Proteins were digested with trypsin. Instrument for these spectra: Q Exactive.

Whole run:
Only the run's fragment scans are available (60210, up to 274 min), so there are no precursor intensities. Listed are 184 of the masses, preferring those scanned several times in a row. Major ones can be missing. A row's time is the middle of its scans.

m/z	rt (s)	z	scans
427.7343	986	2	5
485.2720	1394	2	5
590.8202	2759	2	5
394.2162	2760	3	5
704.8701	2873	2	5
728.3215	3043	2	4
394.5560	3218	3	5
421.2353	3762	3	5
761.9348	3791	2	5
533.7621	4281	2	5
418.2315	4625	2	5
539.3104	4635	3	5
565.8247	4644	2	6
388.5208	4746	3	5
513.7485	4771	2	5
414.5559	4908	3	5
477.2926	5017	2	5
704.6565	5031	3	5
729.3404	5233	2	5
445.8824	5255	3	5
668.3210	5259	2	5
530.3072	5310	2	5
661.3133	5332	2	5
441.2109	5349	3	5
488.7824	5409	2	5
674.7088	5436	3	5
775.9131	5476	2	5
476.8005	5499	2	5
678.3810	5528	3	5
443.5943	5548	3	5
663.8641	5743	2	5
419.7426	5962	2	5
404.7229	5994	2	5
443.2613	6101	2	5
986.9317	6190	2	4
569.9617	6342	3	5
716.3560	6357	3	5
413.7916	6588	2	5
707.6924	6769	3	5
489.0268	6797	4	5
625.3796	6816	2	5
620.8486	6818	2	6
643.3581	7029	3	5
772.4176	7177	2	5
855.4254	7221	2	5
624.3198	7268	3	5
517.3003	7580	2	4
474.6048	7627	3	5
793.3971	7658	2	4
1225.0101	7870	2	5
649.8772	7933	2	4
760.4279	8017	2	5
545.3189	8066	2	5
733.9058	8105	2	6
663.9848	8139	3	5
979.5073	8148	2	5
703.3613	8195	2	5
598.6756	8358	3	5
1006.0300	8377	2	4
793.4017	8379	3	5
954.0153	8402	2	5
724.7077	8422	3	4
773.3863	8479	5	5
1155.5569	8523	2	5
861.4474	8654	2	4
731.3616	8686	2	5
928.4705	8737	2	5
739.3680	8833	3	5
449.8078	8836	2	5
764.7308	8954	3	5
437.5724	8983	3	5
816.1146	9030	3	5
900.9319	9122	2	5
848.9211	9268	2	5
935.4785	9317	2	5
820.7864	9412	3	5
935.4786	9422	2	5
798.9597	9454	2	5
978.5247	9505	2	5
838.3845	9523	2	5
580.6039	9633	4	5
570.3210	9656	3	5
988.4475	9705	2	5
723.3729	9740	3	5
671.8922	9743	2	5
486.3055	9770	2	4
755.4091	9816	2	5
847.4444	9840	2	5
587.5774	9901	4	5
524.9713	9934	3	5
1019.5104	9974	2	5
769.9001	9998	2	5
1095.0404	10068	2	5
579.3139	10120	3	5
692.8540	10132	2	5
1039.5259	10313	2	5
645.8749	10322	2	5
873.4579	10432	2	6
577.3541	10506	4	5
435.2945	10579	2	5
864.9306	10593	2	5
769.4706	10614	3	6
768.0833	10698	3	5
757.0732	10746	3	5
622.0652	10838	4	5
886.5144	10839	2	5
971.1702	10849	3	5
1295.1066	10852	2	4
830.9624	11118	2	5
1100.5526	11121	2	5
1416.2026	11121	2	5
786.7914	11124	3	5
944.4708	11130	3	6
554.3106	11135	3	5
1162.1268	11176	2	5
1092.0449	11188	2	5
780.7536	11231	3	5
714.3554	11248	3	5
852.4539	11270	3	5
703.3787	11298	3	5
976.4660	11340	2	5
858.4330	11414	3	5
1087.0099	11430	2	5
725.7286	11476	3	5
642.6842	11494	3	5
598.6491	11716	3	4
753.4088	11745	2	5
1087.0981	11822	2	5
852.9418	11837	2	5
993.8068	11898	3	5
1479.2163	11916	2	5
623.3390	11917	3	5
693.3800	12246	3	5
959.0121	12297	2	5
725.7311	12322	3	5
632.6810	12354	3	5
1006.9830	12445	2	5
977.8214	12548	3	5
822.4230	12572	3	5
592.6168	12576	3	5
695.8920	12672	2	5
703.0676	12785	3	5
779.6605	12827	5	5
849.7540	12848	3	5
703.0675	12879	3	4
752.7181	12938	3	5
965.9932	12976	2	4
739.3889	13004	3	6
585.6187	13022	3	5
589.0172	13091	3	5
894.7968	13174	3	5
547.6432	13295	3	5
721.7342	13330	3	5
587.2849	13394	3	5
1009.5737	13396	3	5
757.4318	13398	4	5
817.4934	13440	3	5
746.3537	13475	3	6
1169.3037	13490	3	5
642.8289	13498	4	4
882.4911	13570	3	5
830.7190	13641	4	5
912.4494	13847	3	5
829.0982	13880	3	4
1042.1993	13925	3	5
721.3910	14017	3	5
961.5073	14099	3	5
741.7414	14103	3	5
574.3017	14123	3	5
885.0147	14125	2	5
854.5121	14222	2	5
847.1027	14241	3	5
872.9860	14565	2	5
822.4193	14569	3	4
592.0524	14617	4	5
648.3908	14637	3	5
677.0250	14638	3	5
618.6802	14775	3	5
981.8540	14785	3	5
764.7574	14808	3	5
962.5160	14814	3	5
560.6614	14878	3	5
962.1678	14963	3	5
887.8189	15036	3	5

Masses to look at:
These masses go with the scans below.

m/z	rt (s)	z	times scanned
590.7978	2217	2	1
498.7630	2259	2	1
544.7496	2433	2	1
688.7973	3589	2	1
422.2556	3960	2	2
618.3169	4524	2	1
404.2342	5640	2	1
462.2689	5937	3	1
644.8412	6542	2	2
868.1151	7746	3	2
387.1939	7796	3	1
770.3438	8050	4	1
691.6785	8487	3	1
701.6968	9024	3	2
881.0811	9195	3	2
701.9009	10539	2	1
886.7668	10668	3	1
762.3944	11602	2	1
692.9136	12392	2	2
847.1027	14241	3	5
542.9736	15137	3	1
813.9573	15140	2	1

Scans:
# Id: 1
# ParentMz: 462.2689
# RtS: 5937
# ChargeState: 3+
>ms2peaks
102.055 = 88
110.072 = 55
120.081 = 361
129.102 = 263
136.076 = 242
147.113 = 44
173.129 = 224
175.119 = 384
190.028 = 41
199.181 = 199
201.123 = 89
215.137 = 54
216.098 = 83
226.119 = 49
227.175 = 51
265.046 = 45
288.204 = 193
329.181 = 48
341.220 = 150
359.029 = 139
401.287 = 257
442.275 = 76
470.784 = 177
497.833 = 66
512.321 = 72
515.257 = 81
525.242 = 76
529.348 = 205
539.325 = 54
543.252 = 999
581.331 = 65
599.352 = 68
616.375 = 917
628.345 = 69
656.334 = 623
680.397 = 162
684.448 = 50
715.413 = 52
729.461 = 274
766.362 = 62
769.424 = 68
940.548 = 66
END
Assignments:
- y1, 175.119
- y2, 288.204
- y3, 401.287
- y4, 529.348
- y5, 616.375
- y6, 729.461
- b4, 543.252
- b5, 656.334
- b6, 769.424
- y4-17, 512.321
- y5-17, 599.352
- b4-18, 525.242
- a1, 102.055
- a4, 515.257
- a5, 628.345
- int IS-28, 173.129
- int II-28, 199.181
- int IS, 201.123
- int SQ, 216.098
- int II, 227.175
- int ISQ, 329.181
Peptide call: ERQEIISQLIR, high

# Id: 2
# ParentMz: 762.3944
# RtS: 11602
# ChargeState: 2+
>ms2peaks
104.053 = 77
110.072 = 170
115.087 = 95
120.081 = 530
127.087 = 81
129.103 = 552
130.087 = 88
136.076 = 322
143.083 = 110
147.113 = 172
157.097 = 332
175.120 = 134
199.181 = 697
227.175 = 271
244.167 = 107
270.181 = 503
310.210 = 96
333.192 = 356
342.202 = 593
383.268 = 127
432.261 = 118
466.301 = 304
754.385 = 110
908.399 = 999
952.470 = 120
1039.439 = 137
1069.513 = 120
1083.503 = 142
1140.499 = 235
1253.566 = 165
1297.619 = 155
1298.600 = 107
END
Assignments:
- y1, 147.113
- y2, 333.192
- y3, 432.261
- y7, 952.470
- y8, 1083.503
- y10, 1297.619
- b2, 227.175
- b3, 342.202
- y1-18, 129.103
- y1-17, 130.087
- a2, 199.181
- imm M, 104.053
- imm Y, 136.076
Peptide call: LLDVMEDYLVWK, high

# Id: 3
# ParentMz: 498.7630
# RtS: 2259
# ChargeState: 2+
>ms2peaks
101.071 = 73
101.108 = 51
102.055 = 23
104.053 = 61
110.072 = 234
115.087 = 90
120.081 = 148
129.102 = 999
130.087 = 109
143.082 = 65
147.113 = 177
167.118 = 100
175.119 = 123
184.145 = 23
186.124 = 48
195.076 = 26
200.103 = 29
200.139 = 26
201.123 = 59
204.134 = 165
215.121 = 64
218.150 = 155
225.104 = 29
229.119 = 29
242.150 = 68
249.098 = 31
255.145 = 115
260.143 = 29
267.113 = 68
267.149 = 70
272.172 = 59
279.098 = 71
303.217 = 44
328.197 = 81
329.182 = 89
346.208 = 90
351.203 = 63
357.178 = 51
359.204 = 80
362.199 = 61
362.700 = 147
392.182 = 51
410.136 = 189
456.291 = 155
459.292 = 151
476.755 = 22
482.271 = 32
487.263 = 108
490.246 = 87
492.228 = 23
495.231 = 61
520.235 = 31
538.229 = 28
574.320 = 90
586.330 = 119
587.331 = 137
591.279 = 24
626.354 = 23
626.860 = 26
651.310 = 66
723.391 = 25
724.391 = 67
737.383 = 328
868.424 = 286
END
Assignments:
- y1, 147.113
- y2, 218.150
- y3, 346.208
- y4, 459.292
- y5, 574.320
- y6, 737.383
- y7, 868.424
- b2, 260.143
- b4, 538.229
- y1-18, 129.102
- y1-17, 130.087
- y2-18, 200.139
- y2-17, 201.123
- y3-18, 328.197
- y3-17, 329.182
- a1, 101.108
- prec-17(2+), 490.246
- int DIQ, 357.178
- int YDI, 392.182
- int MYD, 410.136
- imm Q, 101.071
- imm M, 104.053
Peptide call: KMYDIQAK, high

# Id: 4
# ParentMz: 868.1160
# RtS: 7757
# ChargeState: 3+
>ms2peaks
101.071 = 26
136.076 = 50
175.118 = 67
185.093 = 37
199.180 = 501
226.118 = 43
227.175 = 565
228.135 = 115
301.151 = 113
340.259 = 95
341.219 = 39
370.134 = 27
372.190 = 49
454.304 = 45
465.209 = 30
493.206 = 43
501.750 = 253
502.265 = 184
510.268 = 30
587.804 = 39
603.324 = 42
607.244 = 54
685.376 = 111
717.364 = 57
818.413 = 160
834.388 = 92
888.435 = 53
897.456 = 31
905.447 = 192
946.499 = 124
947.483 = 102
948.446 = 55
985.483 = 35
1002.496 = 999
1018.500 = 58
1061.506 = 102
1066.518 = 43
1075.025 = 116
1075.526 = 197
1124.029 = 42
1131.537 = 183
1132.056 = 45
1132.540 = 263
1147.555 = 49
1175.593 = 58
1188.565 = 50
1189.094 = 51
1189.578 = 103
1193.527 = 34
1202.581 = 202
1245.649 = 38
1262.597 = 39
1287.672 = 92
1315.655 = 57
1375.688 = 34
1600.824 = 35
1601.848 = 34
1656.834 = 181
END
Assignments:
- y4, 502.265
- y5, 603.324
- y6, 717.364
- y7, 818.413
- y8, 905.447
- y9, 1002.496
- y9(2+), 501.750
- y10, 1131.537
- y11, 1202.581
- y12, 1315.655
- y15, 1656.834
- y16(2+), 897.456
- y19(2+), 1075.025
- y20(2+), 1132.056
- y21(2+), 1188.565
- b2, 227.175
- b3, 340.259
- b4, 454.304
- b8, 946.499
- b10(2+), 587.804
- b11, 1287.672
- b14, 1600.824
- y9-17, 985.483
- y16-18(2+), 888.435
- y19-17(2+), 1066.518
- a2, 199.180
- int PS, 185.093
- int IN, 228.135
- int LIN, 341.219
- int PEEH, 493.206
- imm Q, 101.071
- y19(2+)+i, 1075.526
Peptide call: LLINPEEHPMLIAEPSTNTGQQR[Methyl], low

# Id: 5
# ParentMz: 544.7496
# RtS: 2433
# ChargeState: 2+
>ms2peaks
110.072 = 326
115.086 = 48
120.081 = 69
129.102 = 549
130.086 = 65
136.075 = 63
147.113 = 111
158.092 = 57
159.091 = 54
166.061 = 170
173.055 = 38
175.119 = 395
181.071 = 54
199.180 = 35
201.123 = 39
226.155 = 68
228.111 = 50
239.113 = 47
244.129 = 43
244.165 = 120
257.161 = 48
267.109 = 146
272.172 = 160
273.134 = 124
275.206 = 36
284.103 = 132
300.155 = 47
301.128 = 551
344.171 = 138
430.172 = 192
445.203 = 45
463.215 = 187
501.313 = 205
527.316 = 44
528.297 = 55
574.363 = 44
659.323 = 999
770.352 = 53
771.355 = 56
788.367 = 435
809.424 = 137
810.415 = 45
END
Assignments:
- y1, 175.119
- y5, 659.323
- y6, 788.367
- y7(2+), 463.215
- b2, 301.128
- b3, 430.172
- y1-17, 158.092
- y2-17, 344.171
- y6-18, 770.352
- a2, 273.134
- int HE-28, 239.113
- int HE, 267.109
- imm H, 110.072
- imm Y, 136.075
- imm W, 159.091
Peptide call: YHEPNSWR, fairly high

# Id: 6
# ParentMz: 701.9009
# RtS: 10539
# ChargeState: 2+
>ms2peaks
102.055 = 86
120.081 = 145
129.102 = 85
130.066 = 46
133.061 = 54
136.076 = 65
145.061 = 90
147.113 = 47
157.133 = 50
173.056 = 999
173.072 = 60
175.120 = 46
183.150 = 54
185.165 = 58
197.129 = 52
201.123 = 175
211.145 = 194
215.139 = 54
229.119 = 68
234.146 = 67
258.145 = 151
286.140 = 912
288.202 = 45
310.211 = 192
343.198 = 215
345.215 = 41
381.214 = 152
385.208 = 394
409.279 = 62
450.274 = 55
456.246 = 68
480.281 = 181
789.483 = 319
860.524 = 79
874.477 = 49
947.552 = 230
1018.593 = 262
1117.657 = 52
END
Assignments: -
Peptide call: unidentified

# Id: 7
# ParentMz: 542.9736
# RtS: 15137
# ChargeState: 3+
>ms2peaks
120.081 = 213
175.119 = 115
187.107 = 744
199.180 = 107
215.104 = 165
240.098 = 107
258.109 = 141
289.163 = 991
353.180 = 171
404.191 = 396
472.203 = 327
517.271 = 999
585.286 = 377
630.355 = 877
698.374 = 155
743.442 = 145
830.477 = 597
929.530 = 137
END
Assignments:
- y1, 175.119
- y2, 289.163
- y3, 404.191
- y4, 517.271
- y5, 630.355
- y6, 743.442
- y7, 830.477
- y8, 929.530
- b2, 215.104
- b4, 472.203
- b5, 585.286
- b6, 698.374
- a2, 187.107
- int EQ-18, 240.098
- int EQ, 258.109
Peptide call: DVEQLLVSLILDNR, high

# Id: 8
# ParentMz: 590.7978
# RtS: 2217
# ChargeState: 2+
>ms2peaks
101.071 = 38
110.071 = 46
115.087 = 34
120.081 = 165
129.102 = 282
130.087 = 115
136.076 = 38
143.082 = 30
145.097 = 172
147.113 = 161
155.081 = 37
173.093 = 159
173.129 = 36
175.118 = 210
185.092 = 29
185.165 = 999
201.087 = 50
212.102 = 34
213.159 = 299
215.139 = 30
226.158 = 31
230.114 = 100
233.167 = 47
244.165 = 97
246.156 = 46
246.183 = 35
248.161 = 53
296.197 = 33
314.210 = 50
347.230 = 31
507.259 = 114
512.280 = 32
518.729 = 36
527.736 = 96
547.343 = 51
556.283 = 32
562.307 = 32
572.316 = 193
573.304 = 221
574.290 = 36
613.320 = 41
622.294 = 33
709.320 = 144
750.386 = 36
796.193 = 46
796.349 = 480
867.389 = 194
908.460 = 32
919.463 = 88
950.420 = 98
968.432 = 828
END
Assignments:
- y1, 147.113
- y2, 246.183
- y3, 347.230
- y4, 507.259
- y5, 622.294
- y6, 709.320
- y7, 796.349
- y8, 867.389
- y9, 968.432
- b2, 213.159
- b3, 314.210
- y1-18, 129.102
- y1-17, 130.087
- y9-18, 950.420
- b3-18, 296.197
- a2, 185.165
- int TA-28, 145.097
- int TA-18, 155.081
- int TA, 173.093
- int IT, 215.139
Peptide call: VITASSDC[Carbamidomethyl]TVK, high

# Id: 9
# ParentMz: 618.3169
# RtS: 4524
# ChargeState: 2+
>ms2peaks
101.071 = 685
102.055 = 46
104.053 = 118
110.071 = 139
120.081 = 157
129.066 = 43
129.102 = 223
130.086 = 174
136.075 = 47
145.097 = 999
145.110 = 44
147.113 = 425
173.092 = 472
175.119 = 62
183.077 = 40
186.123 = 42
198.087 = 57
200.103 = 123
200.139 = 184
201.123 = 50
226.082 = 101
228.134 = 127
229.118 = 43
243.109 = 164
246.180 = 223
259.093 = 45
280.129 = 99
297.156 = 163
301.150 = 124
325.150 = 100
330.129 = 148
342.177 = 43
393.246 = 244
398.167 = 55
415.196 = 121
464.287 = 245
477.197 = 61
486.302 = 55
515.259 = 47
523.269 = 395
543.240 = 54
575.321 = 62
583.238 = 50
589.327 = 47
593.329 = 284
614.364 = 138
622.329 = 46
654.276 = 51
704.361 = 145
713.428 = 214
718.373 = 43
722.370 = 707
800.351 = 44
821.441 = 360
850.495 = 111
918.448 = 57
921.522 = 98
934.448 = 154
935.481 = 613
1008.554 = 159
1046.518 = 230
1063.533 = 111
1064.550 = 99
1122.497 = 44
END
Assignments:
- y1, 147.113
- y2, 246.180
- y3, 393.246
- y4, 464.287
- y5, 593.329
- y6, 722.370
- y7, 821.441
- y8, 935.481
- y9, 1063.533
- b2, 173.092
- b3, 301.150
- b4, 415.196
- y1-18, 129.102
- y1-17, 130.086
- y5-18, 575.321
- y6-18, 704.361
- y8-17, 918.448
- y9-17, 1046.518
- y9-18(2+), 523.269
- b4-17, 398.167
- a2, 145.097
- int AQ, 200.103
- int VE-28, 201.123
- int VE, 229.118
- int QN, 243.109
- int EE, 259.093
- int EEA, 330.129
- int QNV, 342.177
- int EEAF, 477.197
- imm Q, 101.071
- imm E, 102.055
- imm F, 120.081
Peptide call: TAQNVEEAFVK, high

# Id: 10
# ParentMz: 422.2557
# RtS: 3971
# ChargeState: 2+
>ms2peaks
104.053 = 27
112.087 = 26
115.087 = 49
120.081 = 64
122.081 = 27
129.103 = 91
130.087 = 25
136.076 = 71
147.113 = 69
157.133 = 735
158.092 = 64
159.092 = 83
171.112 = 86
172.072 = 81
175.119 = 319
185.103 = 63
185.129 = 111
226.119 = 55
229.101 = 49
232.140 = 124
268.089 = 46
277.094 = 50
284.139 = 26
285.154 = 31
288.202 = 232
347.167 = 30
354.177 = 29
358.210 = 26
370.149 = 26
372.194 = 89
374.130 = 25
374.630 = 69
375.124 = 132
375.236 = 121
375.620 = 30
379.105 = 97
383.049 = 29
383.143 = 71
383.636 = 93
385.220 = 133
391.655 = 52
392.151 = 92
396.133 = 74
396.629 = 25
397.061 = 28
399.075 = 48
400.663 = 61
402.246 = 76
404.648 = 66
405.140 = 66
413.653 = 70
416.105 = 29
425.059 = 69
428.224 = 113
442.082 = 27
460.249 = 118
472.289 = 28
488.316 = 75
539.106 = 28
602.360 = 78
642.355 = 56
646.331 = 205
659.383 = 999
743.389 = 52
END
Assignments:
- y1, 175.119
- y2, 288.202
- y3, 375.236
- y4, 488.316
- y5, 602.360
- y6, 659.383
- b2, 185.129
- y1-17, 158.092
- y3-17, 358.210
- y6-17, 642.355
- a2, 157.133
- int IG, 171.112
- int GN, 172.072
- int IGN, 285.154
- imm R-17, 112.087
Peptide call: AIGNISIR, high

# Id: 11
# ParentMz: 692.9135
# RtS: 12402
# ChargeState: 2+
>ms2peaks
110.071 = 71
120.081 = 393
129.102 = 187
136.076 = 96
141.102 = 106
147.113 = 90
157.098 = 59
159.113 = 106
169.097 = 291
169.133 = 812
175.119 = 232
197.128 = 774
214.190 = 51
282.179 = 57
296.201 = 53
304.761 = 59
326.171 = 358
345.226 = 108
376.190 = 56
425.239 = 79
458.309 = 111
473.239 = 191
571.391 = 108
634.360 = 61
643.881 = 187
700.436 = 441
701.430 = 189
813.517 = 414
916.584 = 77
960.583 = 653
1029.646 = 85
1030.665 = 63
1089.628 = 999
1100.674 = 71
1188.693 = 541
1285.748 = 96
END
Assignments:
- y1, 175.119
- y3, 345.226
- y4, 458.309
- y5, 571.391
- y6, 700.436
- y7, 813.517
- y8, 960.583
- y9, 1089.628
- y10, 1188.693
- y11, 1285.748
- b2, 197.128
- b4, 425.239
- a2, 169.133
- int PVE, 326.171
- int PVEF, 473.239
- imm F, 120.081
Peptide call: VPVEFIELLGIR, high

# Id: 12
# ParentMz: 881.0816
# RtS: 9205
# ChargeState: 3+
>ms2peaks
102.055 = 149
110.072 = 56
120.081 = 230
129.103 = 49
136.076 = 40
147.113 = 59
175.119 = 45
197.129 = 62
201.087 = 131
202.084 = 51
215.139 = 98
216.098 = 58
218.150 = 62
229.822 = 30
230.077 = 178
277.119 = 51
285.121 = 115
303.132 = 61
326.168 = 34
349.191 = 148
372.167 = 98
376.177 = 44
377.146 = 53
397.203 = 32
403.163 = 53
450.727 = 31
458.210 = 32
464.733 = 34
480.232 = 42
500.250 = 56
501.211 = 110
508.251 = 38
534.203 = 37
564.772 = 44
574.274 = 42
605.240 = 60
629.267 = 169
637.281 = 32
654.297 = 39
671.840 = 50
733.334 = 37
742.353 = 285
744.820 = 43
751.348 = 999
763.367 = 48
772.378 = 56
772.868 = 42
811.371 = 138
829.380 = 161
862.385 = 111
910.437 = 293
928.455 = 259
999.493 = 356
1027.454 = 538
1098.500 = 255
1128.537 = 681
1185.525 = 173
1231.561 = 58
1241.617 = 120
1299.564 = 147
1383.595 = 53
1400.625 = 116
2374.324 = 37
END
Assignments:
- y1, 147.113
- y2, 218.150
- y3, 349.191
- y4, 480.232
- y6, 654.297
- y7, 751.348
- y7(2+), 376.177
- y9, 1027.454
- y10, 1098.500
- y11, 1185.525
- y12, 1299.564
- y13, 1400.625
- b3, 372.167
- b4, 501.211
- b5, 629.267
- b6, 742.353
- b7, 829.380
- b8, 928.455
- b8(2+), 464.733
- b9, 999.493
- b9(2+), 500.250
- b10, 1128.537
- b10(2+), 564.772
- b11, 1241.617
- b12(2+), 671.840
- b14(2+), 772.378
- y1-18, 129.103
- y7-18, 733.334
- y8-18, 862.385
- y13-17, 1383.595
- b7-18, 811.371
- b8-18, 910.437
- b14-18(2+), 763.367
- int IT-18, 197.129
- int AE, 201.087
- int NS, 202.084
- int IT, 215.139
- int TN, 216.098
- int FE, 277.119
- int TNS-18, 285.121
- int TNS, 303.132
- int PSSM, 403.163
- int HEQL, 508.251
- int PSSMM, 534.203
- int PSSMMA, 605.240
- imm E, 102.055
- imm H, 110.072
- imm F, 120.081
- imm Y, 136.076
Peptide call: AYHEQLSVAEITNSAFEPSSMMAK, high

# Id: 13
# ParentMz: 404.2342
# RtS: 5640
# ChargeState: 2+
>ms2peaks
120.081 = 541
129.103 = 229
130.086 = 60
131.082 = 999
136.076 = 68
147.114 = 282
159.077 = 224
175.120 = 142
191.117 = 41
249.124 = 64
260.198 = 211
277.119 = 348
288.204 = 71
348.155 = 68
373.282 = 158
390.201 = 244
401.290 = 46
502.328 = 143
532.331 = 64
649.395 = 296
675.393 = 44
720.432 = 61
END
Assignments:
- y1, 147.114
- y2, 260.198
- y3, 373.282
- y4, 502.328
- y5, 649.395
- y6, 720.432
- b2, 159.077
- y1-18, 129.103
- y1-17, 130.086
- a2, 131.082
- int FE-28, 249.124
- int FE, 277.119
- int AFE, 348.155
- int FEL, 390.201
- imm F, 120.081
Peptide call: SAFELLK, high

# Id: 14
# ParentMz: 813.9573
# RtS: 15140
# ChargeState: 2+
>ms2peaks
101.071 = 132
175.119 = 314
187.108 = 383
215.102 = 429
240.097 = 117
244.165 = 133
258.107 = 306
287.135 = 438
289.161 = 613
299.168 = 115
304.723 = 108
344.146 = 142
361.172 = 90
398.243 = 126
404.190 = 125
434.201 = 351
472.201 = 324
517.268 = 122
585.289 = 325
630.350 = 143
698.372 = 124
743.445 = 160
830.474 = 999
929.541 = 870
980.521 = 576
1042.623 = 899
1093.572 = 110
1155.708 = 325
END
Same neutral mass as scan 7, at another charge and at about the same time. The peaks in common include scan 7's y1, y2, y3, y4, y5, y6, y7 and y8.
Assignments:
- y1, 175.119
- y2, 289.161
- y3, 404.190
- y4, 517.268
- y5, 630.350
- y6, 743.445
- y7, 830.474
- y8, 929.541
- y9, 1042.623
- y10, 1155.708
- b2, 215.102
- b3, 344.146
- b4, 472.201
- b5, 585.289
- b6, 698.372
- b9-17, 980.521
- a2, 187.108
- int EQ-18, 240.097
- int EQ, 258.107
- imm Q, 101.071
Peptide call: DVEQLLVSLILDNR, high

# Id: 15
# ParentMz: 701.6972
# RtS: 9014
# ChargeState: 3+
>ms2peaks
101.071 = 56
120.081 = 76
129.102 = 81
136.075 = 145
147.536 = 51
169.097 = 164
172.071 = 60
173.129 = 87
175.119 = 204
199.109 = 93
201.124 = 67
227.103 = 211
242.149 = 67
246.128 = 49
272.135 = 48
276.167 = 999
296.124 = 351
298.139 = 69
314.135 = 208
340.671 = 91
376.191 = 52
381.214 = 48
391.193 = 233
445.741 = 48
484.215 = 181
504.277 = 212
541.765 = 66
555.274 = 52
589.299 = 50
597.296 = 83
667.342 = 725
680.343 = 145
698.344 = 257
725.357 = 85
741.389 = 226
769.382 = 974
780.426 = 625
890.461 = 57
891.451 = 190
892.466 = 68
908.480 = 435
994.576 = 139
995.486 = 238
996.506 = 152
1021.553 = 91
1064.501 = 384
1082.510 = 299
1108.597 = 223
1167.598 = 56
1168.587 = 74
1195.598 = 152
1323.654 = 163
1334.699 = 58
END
Assignments:
- y1, 175.119
- y2, 276.167
- y3, 391.193
- y4, 504.277
- y5, 667.342
- y6, 780.426
- y7, 908.480
- y9, 1108.597
- y11, 1334.699
- b2, 272.135
- b4, 484.215
- b5, 597.296
- b6, 698.344
- b7, 769.382
- b9, 995.486
- b10, 1082.510
- b10(2+), 541.765
- b11, 1195.598
- b12, 1323.654
- y7-18, 890.461
- y7-17, 891.451
- y7-18(2+), 445.741
- b6-18, 680.343
- b6-18(2+), 340.671
- b7-18(2+), 376.191
- b10-18, 1064.501
- b11-18(2+), 589.299
- a7, 741.389
- a11, 1167.598
- int AP, 169.097
- int SL-28, 173.129
- int PE-28, 199.109
- int SL, 201.124
- int PE, 227.103
- int LQ, 242.149
- int PES-18, 296.124
- int APE, 298.139
- int PES, 314.135
- int PESLQ, 555.274
- imm Q, 101.071
- imm Y, 136.075
Peptide call: DRPDLTAPESLQLYLDTR, high

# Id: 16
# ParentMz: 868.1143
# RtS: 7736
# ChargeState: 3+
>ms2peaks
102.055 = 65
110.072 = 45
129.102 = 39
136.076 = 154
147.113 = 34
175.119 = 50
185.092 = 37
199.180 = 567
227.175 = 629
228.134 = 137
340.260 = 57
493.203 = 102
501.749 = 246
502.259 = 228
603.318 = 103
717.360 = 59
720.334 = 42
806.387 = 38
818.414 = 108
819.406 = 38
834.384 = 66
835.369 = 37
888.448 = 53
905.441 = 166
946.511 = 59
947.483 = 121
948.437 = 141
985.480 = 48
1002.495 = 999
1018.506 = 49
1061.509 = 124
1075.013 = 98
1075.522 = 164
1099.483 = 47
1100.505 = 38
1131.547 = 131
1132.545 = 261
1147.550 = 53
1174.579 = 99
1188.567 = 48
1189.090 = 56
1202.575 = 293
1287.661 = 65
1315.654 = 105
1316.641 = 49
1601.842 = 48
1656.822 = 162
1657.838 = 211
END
Assignments:
- y5, 603.318
- y6, 717.360
- y7, 818.414
- y8, 905.441
- y9, 1002.495
- y9(2+), 501.749
- y10, 1131.547
- y11, 1202.575
- y12, 1315.654
- y15, 1656.822
- y19(2+), 1075.013
- y21(2+), 1188.567
- b2, 227.175
- b3, 340.260
- b8, 946.511
- b10, 1174.579
- b11, 1287.661
- y9-17, 985.480
- y16-18(2+), 888.448
- a2, 199.180
- int PS, 185.092
- int IN, 228.134
- int PEEH, 493.203
- imm E, 102.055
- imm H, 110.072
- y19(2+)+i, 1075.522
- y15+i, 1657.838
Peptide call: LLINPEEHPMLIAEPSTNTGQQR[Methyl], low

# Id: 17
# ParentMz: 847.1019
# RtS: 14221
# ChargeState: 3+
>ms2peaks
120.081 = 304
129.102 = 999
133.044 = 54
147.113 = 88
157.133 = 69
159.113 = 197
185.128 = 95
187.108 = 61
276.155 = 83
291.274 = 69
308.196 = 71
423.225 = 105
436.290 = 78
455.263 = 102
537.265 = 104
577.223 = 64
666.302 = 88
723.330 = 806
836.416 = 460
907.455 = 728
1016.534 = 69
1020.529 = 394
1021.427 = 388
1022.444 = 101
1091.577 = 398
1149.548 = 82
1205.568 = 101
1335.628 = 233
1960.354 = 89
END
Assignments:
- y1, 147.113
- y2, 276.155
- y3, 423.225
- y4, 537.265
- y5, 666.302
- y6, 723.330
- y7, 836.416
- y8, 907.455
- y9, 1020.529
- y10, 1091.577
- b2, 187.108
- b9, 1016.534
- b12, 1335.628
- y1-18, 129.102
- a2, 159.113
- int IA-28, 157.133
- int IA, 185.128
- int PPI, 308.196
- int KPPI, 436.290
- int PPIF, 455.263
- imm F, 120.081
- imm C(cam), 133.044
Peptide call: SVKPPIFSC[Carbamidomethyl]FGDIALAIGENFEK, high

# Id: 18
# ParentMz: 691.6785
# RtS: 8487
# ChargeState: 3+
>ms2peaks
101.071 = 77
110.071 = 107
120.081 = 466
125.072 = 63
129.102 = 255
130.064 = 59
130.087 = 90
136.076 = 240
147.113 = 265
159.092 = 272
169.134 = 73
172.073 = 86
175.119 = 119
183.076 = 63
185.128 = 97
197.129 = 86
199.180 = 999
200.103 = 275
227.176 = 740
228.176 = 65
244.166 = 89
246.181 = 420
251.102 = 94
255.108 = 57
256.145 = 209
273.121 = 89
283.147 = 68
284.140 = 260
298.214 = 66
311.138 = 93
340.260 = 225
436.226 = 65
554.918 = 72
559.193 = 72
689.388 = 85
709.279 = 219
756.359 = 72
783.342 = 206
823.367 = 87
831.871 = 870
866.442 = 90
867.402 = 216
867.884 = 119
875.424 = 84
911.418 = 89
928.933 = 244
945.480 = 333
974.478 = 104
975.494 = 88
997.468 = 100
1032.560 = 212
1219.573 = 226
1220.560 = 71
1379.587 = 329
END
Assignments:
- y1, 147.113
- y2, 246.181
- y8, 975.494
- y10, 1219.573
- y11, 1379.587
- y12(2+), 783.342
- y13(2+), 831.871
- y14(2+), 867.402
- b2, 227.176
- b3, 340.260
- y1-18, 129.102
- y1-17, 130.087
- y13-17(2+), 823.367
- a2, 199.180
- int LA, 185.128
- int PW-28, 256.145
- int PW, 284.140
- int ILA, 298.214
- imm W, 159.092
Peptide call: LILAPWC[Carbamidomethyl]DEEEVEKDVK, high

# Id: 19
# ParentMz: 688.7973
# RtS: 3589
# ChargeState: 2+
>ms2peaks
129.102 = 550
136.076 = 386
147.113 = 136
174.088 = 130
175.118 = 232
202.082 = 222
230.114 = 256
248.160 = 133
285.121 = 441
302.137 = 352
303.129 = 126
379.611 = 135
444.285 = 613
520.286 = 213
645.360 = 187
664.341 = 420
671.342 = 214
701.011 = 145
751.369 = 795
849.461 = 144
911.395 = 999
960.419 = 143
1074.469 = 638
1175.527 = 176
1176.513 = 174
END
Assignments:
- y1, 175.118
- y4, 520.286
- y6, 664.341
- y7, 751.369
- y8, 911.395
- y9, 1074.469
- y10, 1175.527
- b2, 202.082
- b3, 303.129
- b3-18, 285.121
- a2, 174.088
- imm Y, 136.076
Peptide call: NSTYC[Carbamidomethyl]SGSPFTR, high

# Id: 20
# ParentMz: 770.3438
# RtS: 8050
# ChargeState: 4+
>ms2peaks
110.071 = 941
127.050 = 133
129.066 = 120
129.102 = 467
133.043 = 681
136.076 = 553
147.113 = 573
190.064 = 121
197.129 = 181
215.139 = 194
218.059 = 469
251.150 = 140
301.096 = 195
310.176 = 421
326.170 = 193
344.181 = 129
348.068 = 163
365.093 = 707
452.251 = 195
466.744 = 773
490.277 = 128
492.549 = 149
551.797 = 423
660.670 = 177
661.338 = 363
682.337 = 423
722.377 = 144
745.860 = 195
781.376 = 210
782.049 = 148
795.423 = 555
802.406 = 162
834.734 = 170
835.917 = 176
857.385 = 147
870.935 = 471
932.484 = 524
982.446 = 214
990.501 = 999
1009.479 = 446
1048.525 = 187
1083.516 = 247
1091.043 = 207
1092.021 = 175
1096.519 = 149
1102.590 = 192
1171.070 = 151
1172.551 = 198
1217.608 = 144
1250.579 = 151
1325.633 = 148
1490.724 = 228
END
Assignments:
- y1, 147.113
- y2, 310.176
- y4, 452.251
- y6, 682.337
- y7, 795.423
- y8, 932.484
- y8(2+), 466.744
- y10, 1102.590
- y10(2+), 551.797
- y11, 1217.608
- y13, 1490.724
- y13(2+), 745.860
- y14(2+), 802.406
- y15(2+), 870.935
- b2, 218.059
- y1-18, 129.102
- a1, 133.043
- a2, 190.064
- int GA, 129.066
- int LT-18, 197.129
- int LT, 215.139
- int HL, 251.150
- int LTE-18, 326.170
- int LTE, 344.181
- imm H, 110.071
- imm Y, 136.076
Peptide call: C[Carbamidomethyl]GMSGASAC[Carbamidomethyl]SNPASHLSWDGIHLTEAAYK, fairly high

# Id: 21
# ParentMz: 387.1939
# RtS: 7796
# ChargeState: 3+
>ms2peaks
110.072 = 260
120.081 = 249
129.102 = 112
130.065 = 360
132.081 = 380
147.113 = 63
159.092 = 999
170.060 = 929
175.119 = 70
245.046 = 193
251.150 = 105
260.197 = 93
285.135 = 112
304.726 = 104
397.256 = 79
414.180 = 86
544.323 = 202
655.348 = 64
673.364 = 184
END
Assignments: -
Peptide call: unidentified

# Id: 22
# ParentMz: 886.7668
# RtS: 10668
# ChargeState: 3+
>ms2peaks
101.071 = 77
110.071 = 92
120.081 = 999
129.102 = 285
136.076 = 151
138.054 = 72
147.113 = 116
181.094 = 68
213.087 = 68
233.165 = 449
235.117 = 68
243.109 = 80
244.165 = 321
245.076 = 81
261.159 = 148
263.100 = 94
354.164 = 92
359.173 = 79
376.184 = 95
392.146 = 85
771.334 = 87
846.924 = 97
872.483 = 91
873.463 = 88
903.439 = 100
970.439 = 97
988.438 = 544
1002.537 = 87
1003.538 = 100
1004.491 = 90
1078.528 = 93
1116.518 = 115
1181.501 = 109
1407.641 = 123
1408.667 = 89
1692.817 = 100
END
Assignments:
- y1, 147.113
- y8, 988.438
- y9, 1116.518
- y11, 1407.641
- y14, 1692.817
- y14(2+), 846.924
- y15(2+), 903.439
- b2, 261.159
- b3, 376.184
- y1-18, 129.102
- y8-18, 970.439
- a2, 233.165
- int DE, 245.076
- int FD, 263.100
- imm Q, 101.071
- imm F, 120.081
- imm Y, 136.076
Peptide call: IFDEFNSLSVVYQKPSYMFTDK, fairly high

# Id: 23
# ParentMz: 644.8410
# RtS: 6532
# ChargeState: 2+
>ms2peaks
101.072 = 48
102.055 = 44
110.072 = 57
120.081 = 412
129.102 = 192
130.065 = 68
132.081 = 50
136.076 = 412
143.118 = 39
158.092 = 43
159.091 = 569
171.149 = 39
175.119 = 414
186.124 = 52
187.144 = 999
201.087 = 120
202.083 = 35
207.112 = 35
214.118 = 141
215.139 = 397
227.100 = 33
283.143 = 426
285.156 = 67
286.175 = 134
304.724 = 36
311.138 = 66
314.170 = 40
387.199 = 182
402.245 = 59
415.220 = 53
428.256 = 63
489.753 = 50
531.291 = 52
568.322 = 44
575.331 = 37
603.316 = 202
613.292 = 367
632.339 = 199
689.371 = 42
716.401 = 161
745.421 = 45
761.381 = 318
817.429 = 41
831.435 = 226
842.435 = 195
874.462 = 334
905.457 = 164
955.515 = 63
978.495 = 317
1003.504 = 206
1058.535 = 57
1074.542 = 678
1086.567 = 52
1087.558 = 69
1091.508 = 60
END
Assignments:
- y1, 175.119
- y3, 402.245
- y4, 531.291
- y5, 632.339
- y6, 761.381
- y7, 874.462
- y8, 1003.504
- y9, 1074.542
- b2, 215.139
- b3, 286.175
- b4, 415.220
- y1-17, 158.092
- a2, 187.144
- int AE, 201.087
- int IAE, 314.170
- imm E, 102.055
Peptide call: TIAELETELNR, high

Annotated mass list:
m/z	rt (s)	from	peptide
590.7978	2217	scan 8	VITASSDC[Carbamidomethyl]TVK
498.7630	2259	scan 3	KMYDIQAK
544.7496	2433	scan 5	YHEPNSWR
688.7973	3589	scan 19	NSTYC[Carbamidomethyl]SGSPFTR
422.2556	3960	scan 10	AIGNISIR
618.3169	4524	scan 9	TAQNVEEAFVK
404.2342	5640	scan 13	SAFELLK
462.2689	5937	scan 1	ERQEIISQLIR
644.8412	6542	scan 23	TIAELETELNR
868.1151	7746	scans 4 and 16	LLINPEEHPMLIAEPSTNTGQQR[Methyl] (uncertain)
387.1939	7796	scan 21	unknown
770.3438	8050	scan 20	C[Carbamidomethyl]GMSGASAC[Carbamidomethyl]SNPASHLSWDGIHLTEAAYK
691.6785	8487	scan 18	LILAPWC[Carbamidomethyl]DEEEVEKDVK
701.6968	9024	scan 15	DRPDLTAPESLQLYLDTR
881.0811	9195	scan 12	AYHEQLSVAEITNSAFEPSSMMAK
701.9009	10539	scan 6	unknown
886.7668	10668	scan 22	IFDEFNSLSVVYQKPSYMFTDK
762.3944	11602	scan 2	LLDVMEDYLVWK
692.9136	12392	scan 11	VPVEFIELLGIR
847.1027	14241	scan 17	SVKPPIFSC[Carbamidomethyl]FGDIALAIGENFEK
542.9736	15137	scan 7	DVEQLLVSLILDNR
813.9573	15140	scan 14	DVEQLLVSLILDNR